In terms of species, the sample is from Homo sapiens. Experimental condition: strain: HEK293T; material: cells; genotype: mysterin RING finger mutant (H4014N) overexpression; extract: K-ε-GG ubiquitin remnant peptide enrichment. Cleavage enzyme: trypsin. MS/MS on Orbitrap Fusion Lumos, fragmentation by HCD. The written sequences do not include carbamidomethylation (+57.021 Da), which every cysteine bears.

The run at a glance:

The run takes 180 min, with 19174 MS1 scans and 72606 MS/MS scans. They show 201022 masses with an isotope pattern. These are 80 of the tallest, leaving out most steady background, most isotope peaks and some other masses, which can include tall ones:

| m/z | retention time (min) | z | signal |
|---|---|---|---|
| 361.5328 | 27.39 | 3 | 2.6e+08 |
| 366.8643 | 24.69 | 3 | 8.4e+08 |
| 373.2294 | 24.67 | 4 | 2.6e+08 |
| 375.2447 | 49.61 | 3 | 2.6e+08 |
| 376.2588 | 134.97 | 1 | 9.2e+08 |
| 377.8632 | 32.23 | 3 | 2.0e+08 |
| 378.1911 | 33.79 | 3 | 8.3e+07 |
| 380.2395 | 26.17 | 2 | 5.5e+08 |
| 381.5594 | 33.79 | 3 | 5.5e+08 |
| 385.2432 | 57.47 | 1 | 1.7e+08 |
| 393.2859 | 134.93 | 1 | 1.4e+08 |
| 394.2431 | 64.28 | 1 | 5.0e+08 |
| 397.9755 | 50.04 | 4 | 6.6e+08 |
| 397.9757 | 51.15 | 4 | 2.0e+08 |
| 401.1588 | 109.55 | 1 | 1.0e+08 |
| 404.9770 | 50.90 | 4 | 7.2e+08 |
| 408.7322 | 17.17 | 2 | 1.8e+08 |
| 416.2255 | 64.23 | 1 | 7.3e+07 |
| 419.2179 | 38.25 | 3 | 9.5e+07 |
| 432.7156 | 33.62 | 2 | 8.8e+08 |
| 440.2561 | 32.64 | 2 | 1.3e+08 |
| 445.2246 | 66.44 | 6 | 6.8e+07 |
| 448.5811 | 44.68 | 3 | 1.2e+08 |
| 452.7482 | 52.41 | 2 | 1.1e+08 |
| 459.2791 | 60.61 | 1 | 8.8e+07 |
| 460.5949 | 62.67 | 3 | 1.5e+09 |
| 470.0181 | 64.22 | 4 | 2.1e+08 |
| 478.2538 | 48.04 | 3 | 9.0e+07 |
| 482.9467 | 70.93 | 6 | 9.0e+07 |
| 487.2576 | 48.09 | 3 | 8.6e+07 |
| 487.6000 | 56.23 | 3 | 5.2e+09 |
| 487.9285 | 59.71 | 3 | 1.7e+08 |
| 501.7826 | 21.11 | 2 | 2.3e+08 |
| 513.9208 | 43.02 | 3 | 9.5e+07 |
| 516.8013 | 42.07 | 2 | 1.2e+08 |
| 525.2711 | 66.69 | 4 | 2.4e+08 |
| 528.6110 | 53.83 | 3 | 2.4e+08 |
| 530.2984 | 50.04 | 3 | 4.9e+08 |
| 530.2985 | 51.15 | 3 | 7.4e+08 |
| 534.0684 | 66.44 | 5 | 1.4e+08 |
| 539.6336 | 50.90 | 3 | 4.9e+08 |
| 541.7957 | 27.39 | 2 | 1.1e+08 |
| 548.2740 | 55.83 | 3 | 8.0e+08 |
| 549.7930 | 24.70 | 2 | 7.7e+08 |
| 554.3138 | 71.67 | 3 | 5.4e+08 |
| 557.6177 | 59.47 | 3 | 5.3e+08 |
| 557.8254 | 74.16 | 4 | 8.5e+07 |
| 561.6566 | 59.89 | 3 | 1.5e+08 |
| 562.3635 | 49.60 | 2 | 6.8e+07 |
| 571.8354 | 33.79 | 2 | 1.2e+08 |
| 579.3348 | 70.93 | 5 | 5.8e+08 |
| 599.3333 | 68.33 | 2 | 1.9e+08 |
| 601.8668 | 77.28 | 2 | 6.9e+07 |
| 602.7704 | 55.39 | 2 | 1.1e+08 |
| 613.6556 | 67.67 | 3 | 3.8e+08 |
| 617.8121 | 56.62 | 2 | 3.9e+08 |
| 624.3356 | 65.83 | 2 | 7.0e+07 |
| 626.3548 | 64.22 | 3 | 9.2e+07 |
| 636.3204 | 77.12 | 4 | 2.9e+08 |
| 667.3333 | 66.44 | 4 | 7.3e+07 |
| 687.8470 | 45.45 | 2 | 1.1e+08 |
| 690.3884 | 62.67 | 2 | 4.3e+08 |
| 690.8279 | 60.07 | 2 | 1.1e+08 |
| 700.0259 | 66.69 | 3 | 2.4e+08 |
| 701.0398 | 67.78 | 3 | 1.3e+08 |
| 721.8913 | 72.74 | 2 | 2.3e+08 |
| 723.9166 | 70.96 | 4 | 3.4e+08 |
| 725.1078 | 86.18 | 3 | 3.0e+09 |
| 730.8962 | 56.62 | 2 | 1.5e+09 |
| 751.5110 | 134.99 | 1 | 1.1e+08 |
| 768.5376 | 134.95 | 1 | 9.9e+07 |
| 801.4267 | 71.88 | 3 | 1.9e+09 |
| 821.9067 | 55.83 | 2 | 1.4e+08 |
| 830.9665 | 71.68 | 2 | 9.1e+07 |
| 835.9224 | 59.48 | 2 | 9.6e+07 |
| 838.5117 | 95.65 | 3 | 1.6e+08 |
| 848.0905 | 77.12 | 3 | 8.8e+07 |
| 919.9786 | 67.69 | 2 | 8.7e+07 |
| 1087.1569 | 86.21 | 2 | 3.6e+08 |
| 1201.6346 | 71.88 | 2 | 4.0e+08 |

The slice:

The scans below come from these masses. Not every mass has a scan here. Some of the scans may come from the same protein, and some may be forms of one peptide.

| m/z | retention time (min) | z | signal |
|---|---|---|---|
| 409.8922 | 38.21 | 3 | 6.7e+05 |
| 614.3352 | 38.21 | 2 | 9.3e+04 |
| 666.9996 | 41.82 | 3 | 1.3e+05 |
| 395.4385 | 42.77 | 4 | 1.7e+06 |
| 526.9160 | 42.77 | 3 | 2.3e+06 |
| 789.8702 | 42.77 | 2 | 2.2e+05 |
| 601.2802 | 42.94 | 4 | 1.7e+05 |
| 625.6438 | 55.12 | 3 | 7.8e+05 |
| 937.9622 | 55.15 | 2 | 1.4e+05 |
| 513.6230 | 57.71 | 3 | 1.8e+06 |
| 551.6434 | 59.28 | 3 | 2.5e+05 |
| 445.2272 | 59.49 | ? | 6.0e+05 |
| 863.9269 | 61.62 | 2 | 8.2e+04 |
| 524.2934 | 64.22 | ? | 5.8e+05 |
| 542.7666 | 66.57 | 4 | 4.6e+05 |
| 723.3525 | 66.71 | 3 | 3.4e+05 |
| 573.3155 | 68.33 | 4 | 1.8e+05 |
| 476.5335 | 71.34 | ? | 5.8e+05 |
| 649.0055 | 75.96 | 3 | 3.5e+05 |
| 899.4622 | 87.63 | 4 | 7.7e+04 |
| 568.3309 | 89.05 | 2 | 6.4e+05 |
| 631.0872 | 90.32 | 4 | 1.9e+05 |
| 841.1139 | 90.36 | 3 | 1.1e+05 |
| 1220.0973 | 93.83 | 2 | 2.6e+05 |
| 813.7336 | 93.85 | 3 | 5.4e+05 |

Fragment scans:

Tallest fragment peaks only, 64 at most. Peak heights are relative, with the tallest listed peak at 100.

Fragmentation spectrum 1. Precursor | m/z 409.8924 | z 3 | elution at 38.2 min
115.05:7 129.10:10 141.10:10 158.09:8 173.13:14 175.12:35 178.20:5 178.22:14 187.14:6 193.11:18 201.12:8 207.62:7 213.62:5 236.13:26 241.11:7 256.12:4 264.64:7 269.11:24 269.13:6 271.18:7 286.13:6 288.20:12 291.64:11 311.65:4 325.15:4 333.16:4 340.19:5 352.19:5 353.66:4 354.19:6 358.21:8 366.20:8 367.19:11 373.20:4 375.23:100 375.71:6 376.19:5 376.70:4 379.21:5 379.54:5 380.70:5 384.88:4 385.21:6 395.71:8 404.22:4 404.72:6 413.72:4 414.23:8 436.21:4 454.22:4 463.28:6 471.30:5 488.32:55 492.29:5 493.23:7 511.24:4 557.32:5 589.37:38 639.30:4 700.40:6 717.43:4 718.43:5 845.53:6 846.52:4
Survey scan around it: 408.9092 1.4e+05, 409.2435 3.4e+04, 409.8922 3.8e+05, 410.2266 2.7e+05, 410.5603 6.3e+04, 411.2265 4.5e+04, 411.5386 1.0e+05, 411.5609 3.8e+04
Labelled peaks: 158.09 [y1-NH3] | 173.13 [internal-LS-CO] | 175.12 [y1] | 201.12 [internal-LS] | 241.11 [a2] | 256.12 [b3 2+] | 269.11 [b2] | 271.18 [y2-NH3] | 288.20 [y2] | 358.21 [y3-NH3] | 375.23 [y3] | 471.30 [y4-NH3] | 488.32 [y4] | 493.23 [b3-H2O] | 511.24 [b3] | 589.37 [y5] | 639.30 [b4] | 700.40 [y6-NH3] | 717.43 [y6]
ID: HMK(+114.04)QTLSLR (confidence 99%)

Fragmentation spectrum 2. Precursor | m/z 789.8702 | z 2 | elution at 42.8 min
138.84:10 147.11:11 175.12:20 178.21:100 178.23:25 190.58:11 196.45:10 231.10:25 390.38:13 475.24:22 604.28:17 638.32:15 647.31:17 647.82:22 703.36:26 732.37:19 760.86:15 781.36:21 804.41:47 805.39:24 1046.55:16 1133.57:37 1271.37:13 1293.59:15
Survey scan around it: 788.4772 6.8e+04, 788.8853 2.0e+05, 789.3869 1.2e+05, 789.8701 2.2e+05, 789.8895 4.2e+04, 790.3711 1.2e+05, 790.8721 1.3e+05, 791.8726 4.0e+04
Labelled peaks: 175.12 [y1] | 475.24 [y3] | 604.28 [y4] | 647.31 [y9 2+] | 647.82 [y9 2+ 13C] | 703.36 [y5] | 732.37 [y11 2+] | 781.36 [precursor-NH3 2+] | 804.41 [y6] | 1046.55 [y7] | 1133.57 [y8] | 1293.59 [y9]
ID: DGLCSK(+114.04)TVEYHR (confidence 99%)

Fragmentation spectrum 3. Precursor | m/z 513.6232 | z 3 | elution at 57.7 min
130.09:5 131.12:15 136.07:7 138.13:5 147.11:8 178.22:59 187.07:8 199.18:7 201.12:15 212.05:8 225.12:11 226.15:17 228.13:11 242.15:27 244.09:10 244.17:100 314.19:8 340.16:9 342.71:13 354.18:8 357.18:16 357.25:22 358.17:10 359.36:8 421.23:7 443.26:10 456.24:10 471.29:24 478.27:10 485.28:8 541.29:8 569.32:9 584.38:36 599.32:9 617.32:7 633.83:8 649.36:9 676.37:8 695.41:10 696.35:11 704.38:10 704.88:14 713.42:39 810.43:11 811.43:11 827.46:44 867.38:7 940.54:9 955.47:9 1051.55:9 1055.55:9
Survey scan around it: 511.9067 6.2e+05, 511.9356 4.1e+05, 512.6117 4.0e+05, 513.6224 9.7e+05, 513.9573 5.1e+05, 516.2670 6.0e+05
Labelled peaks: 130.09 [y1-NH3] | 147.11 [y1] | 225.12 [b2-NH3] | 226.15 [y2-H2O] | 228.13 [internal-IN] | 242.15 [b2] | 244.09 [internal-NE] | 244.17 [y2] | 357.18 [internal-INE] | 357.25 [y3] | 358.17 [internal-K(+114.04)D] | 471.29 [y4] | 584.38 [y5] | 599.32 [b4] | 649.36 [y10 2+] | 695.41 [y6-H2O] | 704.38 [y11-H2O 2+] | 704.88 [y11-NH3 2+] | 713.42 [y6] | 810.43 [y7-NH3] | 811.43 [y7-NH3 13C] | 827.46 [y7] | 940.54 [y8] | 955.47 [b7] | 1051.55 [b8-NH3] | 1055.55 [y9]
ID: IQK(+114.04)DINELNLPK (confidence 99%)

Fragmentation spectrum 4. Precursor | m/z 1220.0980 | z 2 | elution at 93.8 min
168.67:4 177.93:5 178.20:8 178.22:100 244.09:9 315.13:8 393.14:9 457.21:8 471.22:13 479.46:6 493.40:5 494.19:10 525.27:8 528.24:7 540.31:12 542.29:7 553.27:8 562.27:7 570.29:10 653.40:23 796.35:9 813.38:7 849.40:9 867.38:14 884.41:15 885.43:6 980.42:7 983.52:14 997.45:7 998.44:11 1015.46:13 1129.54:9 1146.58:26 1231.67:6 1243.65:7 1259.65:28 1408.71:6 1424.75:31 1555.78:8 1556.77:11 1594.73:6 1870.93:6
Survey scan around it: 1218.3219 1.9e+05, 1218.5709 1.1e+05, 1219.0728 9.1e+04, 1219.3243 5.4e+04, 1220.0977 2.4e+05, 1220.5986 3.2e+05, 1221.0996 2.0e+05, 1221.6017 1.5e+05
Labelled peaks: 315.13 [internal-NEA] | 393.14 [internal-NDY] | 457.21 [internal-DQNV] | 471.22 [b4] | 494.19 [internal-TNDY] | 540.31 [internal-PSLK(+114.04)] | 542.29 [a5] | 553.27 [b5-NH3] | 570.29 [b5] | 653.40 [internal-PSLK(+114.04)I] | 796.35 [b7-NH3] | 813.38 [b7] | 867.38 [b8-NH3] | 884.41 [b8] | 885.43 [y7] | 997.45 [b9-H2O] | 998.44 [b9-NH3] | 1015.46 [b9] | 1424.75 [y11] | 1555.78 [y12]
ID: LDQNVNEAMPSLK(+114.04)ITNDYIF (confidence 90%)

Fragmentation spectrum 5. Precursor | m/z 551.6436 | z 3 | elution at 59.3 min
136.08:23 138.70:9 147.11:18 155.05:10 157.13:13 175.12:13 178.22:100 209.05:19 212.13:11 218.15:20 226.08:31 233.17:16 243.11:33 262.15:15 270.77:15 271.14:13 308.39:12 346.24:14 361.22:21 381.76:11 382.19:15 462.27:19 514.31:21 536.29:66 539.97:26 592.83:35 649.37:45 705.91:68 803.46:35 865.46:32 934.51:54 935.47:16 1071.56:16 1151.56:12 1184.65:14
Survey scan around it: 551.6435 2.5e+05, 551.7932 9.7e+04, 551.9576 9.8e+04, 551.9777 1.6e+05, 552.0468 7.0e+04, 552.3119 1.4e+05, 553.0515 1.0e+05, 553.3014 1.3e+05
Labelled peaks: 147.11 [y1] | 218.15 [y2] | 226.08 [b2-NH3] | 243.11 [b2] | 382.19 [internal-IHM] | 536.29 [y8 2+] | 592.83 [y9 2+] | 649.37 [y10 2+] | 705.91 [y11 2+] | 803.46 [y6] | 934.51 [y7] | 1071.56 [y8] | 1184.65 [y9]
ID: NQLIIHMLK(+114.04)TEAK (confidence 80%); or NQLIIHMLKTEAK(+114.04) (confidence 15%)

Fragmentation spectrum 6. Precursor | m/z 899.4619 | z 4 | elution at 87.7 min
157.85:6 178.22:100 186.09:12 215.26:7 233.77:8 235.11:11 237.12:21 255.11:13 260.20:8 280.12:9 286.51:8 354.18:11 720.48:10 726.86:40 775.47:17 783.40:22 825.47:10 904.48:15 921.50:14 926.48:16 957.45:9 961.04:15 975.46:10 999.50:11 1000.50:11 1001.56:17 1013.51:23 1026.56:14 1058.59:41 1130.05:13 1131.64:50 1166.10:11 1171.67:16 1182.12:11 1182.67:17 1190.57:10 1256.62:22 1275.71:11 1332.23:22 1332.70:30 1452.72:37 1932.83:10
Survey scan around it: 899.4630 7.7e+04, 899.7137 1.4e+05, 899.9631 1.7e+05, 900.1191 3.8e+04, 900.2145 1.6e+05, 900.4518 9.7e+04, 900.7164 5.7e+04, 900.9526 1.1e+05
Labelled peaks: 186.09 [b2] | 255.11 [b3-H2O] | 260.20 [y2] | 354.18 [b4-H2O] | 775.47 [y7] | 825.47 [y14 2+] | 921.50 [y25 3+] | 961.04 [y17 2+] | 1001.56 [y9] | 1026.56 [y18 2+] | 1058.59 [y10] | 1131.64 [y20 2+] | 1171.67 [y11] | 1332.23 [y24 2+]
ID: GQSVNMTDVN(+0.98)GQTPLMLSAHK(+114.04)VIGPEPTGFLLK (confidence 80%)

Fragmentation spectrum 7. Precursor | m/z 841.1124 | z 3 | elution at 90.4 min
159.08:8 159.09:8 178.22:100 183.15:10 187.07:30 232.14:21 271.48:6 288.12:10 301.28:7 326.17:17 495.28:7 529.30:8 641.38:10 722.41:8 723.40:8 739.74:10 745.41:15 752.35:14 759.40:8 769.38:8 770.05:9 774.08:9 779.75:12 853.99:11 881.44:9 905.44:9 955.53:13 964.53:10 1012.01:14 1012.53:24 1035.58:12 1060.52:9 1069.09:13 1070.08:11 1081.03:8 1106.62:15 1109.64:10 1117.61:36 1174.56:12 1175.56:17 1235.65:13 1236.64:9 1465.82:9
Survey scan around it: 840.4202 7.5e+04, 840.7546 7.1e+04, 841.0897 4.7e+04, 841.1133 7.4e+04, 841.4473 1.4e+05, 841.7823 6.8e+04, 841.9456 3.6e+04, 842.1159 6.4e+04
Labelled peaks: 159.08 [a2] | 187.07 [b2] | 288.12 [b3] | 326.17 [internal-PLD] | 641.38 [y5] | 853.99 [y13 2+] | 1012.53 [y16 2+] | 1069.09 [y17 2+] | 1109.64 [y9] | 1117.61 [y18 2+] | 1465.82 [y11]
ID: GETPLDMALQNK(+114.04)NQLIIHMLK (confidence 85%)

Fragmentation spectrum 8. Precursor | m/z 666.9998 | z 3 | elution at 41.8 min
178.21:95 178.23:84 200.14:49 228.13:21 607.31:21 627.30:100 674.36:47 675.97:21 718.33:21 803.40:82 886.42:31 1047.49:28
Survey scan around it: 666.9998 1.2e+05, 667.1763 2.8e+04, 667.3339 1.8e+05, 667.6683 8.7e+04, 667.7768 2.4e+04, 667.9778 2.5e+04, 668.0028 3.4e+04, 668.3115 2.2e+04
Labelled peaks: 200.14 [a2] | 228.13 [b2] | 674.36 [y4] | 803.40 [y5] | 886.42 [y14 2+]
ID: NIVQHTTDSSLEEK(+114.04)QR (confidence 60%)

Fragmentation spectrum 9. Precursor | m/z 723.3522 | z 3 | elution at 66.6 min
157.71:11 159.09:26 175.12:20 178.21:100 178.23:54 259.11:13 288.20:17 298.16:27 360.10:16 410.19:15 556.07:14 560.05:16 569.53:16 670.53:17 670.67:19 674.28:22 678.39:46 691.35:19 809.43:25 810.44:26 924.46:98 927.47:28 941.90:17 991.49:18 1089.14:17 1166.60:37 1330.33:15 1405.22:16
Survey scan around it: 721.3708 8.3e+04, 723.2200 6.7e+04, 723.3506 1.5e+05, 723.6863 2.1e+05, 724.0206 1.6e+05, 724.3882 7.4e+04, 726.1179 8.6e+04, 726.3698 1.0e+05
Labelled peaks: 159.09 [immonium W] | 175.12 [y1] | 288.20 [y2] | 298.16 [b2-NH3] | 674.28 [b5] | 678.39 [y5] | 691.35 [y10 2+] | 809.43 [y6] | 810.44 [y6 13C] | 924.46 [y7] | 991.49 [y15 2+] | 1166.60 [y8]
ID: WKDEDISQK(+114.04)DMYNIIR (confidence 99%)

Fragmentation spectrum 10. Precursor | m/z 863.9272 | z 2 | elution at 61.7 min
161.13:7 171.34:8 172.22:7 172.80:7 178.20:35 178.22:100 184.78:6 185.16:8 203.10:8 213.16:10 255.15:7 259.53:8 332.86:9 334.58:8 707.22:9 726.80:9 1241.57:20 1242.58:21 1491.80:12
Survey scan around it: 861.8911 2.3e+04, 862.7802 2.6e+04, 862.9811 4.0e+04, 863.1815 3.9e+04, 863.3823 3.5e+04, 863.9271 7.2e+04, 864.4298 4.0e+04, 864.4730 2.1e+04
Labelled peaks: 185.16 [a2] | 213.16 [b2] | 1241.57 [y10] | 1242.58 [y10 13C]
ID: LVICPDEGFYK(+114.04)SGK (confidence 50%); or LVICPDEGFYKSGK(+114.04) (confidence 10%)

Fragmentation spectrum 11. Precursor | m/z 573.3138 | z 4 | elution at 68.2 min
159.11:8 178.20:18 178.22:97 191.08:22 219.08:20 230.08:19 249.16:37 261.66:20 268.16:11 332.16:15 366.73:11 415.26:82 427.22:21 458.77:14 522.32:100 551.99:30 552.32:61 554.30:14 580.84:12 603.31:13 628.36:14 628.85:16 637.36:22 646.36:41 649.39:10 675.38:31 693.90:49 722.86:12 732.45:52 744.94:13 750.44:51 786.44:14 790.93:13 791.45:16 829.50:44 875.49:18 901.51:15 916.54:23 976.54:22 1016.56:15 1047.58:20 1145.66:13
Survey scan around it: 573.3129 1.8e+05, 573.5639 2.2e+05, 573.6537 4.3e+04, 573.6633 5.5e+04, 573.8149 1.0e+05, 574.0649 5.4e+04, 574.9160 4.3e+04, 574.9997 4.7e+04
Labelled peaks: 249.16 [a2] | 261.66 [y4 2+] | 366.73 [y6 2+] | 415.26 [y7 2+] | 458.77 [y8 2+] | 522.32 [y4] | 722.86 [b12-NH3 2+] | 732.45 [y6] | 829.50 [y7] | 916.54 [y8]
ID: YLDNVVNK(+114.04)QSVSPPIPHLR (confidence 60%)

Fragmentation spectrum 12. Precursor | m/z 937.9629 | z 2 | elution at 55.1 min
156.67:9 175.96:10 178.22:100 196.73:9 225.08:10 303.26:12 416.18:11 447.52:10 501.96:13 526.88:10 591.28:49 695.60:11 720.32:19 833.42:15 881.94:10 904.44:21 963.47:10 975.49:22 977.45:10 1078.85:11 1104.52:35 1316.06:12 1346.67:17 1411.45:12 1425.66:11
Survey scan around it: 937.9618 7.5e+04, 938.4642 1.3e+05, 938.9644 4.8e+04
Labelled peaks: 416.18 [b4] | 591.28 [y5] | 720.32 [y6] | 833.42 [y7] | 904.44 [y8] | 975.49 [y9] | 1104.52 [y10] | 1346.67 [y11]
ID: TGQELK(+114.04)EAALEPSMEK (confidence 99%)

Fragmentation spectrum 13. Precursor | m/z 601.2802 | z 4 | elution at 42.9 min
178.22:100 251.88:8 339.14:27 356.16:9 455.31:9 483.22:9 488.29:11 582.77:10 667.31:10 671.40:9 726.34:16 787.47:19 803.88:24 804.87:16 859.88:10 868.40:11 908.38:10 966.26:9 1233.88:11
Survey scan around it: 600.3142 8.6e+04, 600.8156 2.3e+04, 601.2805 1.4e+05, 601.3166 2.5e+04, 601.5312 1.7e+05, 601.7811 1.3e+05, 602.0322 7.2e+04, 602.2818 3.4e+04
Labelled peaks: 339.14 [b3] | 488.29 [y4] | 667.31 [b6] | 803.88 [y12 2+] | 859.88 [y13-NH3 2+] | 868.40 [y13 2+]
ID: SNHISQEGVMHK(+114.04)EYCVNQK (confidence 60%)

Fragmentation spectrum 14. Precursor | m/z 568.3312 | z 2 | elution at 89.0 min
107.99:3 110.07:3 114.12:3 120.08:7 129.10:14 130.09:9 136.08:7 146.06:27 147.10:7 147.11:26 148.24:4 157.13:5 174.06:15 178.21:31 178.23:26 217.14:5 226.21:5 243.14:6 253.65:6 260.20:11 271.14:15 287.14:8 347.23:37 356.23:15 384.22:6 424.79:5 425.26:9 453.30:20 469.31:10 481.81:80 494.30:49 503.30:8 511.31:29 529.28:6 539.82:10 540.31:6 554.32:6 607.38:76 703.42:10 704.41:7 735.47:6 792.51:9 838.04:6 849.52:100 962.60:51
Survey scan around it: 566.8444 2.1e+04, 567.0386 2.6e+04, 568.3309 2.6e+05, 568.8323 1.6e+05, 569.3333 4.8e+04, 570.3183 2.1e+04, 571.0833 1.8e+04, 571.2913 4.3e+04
Labelled peaks: 120.08 [immonium F] | 129.10 [y1-H2O] | 130.09 [y1-NH3] | 146.06 [a1] | 147.11 [y1] | 174.06 [b1] | 260.20 [y2] | 287.14 [b2] | 347.23 [y3] | 356.23 [internal-IK(+114.04)] | 425.26 [y6 2+] | 469.31 [internal-IK(+114.04)L] | 481.81 [y7 2+] | 494.30 [y4] | 503.30 [internal-K(+114.04)LF] | 529.28 [b3] | 607.38 [y5] | 849.52 [y6] | 962.60 [y7]
ID: (+42.01)-MIK(+114.04)LFSLK (confidence 99%)

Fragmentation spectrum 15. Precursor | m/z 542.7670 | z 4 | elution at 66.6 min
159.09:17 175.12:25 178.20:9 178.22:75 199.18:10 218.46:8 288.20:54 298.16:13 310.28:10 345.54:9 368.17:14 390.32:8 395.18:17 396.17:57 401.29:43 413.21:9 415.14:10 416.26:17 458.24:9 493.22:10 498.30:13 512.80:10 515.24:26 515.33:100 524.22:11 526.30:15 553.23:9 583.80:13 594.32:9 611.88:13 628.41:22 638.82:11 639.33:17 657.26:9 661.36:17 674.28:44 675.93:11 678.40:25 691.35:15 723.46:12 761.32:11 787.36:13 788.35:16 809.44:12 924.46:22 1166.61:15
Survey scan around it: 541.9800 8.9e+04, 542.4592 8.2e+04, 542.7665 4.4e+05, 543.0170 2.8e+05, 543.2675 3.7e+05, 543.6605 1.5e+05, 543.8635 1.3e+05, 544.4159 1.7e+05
The same neutral mass as scan 9, at another charge and at about the same time. Shared peaks include scan 9's b5, y1, y2, y5, y6, y7, y8 and y10 2+.
Labelled peaks: 159.09 [immonium W] | 175.12 [y1] | 288.20 [y2] | 298.16 [b2-NH3] | 401.29 [y3] | 458.24 [internal-SQK(+114.04)] | 498.30 [y4-NH3] | 515.33 [y4] | 583.80 [y8 2+] | 661.36 [y5-NH3] | 674.28 [b5] | 678.40 [y5] | 691.35 [y10 2+] | 787.36 [b6] | 809.44 [y6] | 924.46 [y7] | 1166.61 [y8]
ID: WKDEDISQK(+114.04)DMYNIIR (confidence 99%)

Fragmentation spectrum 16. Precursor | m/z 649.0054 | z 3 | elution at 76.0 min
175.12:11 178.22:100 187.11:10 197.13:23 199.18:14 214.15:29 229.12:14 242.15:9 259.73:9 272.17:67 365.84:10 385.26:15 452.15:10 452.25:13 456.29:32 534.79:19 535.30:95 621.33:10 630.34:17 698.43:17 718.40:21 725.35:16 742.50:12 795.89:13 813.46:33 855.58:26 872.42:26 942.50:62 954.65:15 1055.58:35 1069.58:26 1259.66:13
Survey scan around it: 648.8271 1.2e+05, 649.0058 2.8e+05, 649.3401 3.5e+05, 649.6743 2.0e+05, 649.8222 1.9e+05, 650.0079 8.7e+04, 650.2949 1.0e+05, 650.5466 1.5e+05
Labelled peaks: 175.12 [y1] | 214.15 [a2] | 229.12 [internal-LD] | 242.15 [b2] | 272.17 [y2] | 385.26 [y3] | 452.25 [b4-H2O] | 456.29 [y4] | 621.33 [y10-H2O 2+] | 630.34 [y10 2+] | 698.43 [y5] | 725.35 [b7-H2O] | 795.89 [y13 2+] | 813.46 [y6] | 872.42 [b8-H2O] | 942.50 [y7] | 1055.58 [y8] | 1259.66 [y10]
ID: QLLDSEGFLEDK(+114.04)ALPR (confidence 99%)

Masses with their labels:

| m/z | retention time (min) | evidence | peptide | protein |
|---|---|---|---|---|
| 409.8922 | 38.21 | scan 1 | HMK(+114.04)QTLSLR | ZDHHC13 |
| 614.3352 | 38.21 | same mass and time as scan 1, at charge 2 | HMK(+114.04)QTLSLR | ZDHHC13 |
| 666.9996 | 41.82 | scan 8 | NIVQHTTDSSLEEK(+114.04)QR (uncertain) | ESF1, if the peptide is right |
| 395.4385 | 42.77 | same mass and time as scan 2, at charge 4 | DGLCSK(+114.04)TVEYHR | KCT2 (or a close relative) |
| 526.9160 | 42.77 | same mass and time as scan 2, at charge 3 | DGLCSK(+114.04)TVEYHR | KCT2 (or a close relative) |
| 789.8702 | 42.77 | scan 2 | DGLCSK(+114.04)TVEYHR | KCT2 (or a close relative) |
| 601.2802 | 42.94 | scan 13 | SNHISQEGVMHK(+114.04)EYCVNQK (uncertain) | USP16, if the peptide is right |
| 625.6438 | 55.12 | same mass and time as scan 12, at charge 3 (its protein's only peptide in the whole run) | TGQELK(+114.04)EAALEPSMEK | GHITM (rests on one peptide) |
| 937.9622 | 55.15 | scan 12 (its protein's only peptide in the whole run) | TGQELK(+114.04)EAALEPSMEK | GHITM (rests on one peptide) |
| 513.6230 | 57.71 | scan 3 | IQK(+114.04)DINELNLPK | UBE2M |
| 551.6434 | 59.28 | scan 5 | NQLIIHMLK(+114.04)TEAK (site uncertain) | ZDHHC13 |
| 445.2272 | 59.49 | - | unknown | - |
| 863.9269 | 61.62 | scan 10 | LVICPDEGFYK(+114.04)SGK (uncertain) | UBE2M, if the peptide is right |
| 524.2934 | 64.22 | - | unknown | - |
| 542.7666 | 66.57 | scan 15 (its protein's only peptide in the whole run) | WKDEDISQK(+114.04)DMYNIIR | HCCS (rests on one peptide) |
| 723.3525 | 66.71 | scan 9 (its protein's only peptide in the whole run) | WKDEDISQK(+114.04)DMYNIIR | HCCS (rests on one peptide) |
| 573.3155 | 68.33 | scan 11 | YLDNVVNK(+114.04)QSVSPPIPHLR (uncertain) | TBC1D9B, if the peptide is right |
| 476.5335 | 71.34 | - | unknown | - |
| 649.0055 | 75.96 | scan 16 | QLLDSEGFLEDK(+114.04)ALPR | TBC1D9B |
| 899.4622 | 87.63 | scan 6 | GQSVNMTDVN(+0.98)GQTPLMLSAHK(+114.04)VIGPEPTGFLLK (uncertain) | ZDHHC13, if the peptide is right |
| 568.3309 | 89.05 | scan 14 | (+42.01)-MIK(+114.04)LFSLK | UBE2M |
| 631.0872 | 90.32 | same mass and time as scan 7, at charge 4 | GETPLDMALQNK(+114.04)NQLIIHMLK | ZDHHC13 |
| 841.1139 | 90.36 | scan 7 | GETPLDMALQNK(+114.04)NQLIIHMLK | ZDHHC13 |
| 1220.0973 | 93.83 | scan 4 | LDQNVNEAMPSLK(+114.04)ITNDYIF | KCT2 (or a close relative) |
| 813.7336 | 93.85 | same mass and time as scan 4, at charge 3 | LDQNVNEAMPSLK(+114.04)ITNDYIF | KCT2 (or a close relative) |

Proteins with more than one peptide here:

- Scans 1, 5 and 7: 3 peptides of Palmitoyltransferase ZDHHC13 (ZDHHC13, Q8IUH4). These scans cover residues 250-274 and 564-572 of its 622 residues. Scan 6 may belong here too.
- Scans 2 and 4: 2 peptides of Keratinocyte-associated transmembrane protein 2 (KCT2, Q8NC54). These scans cover residues 234-265 of its 265 residues.
- Scans 3 and 14: 2 peptides of NEDD8-conjugating enzyme Ubc12 (UBE2M, P61081). These scans cover residues 1-8 and 34-45 of its 183 residues. Scan 10 may belong here too.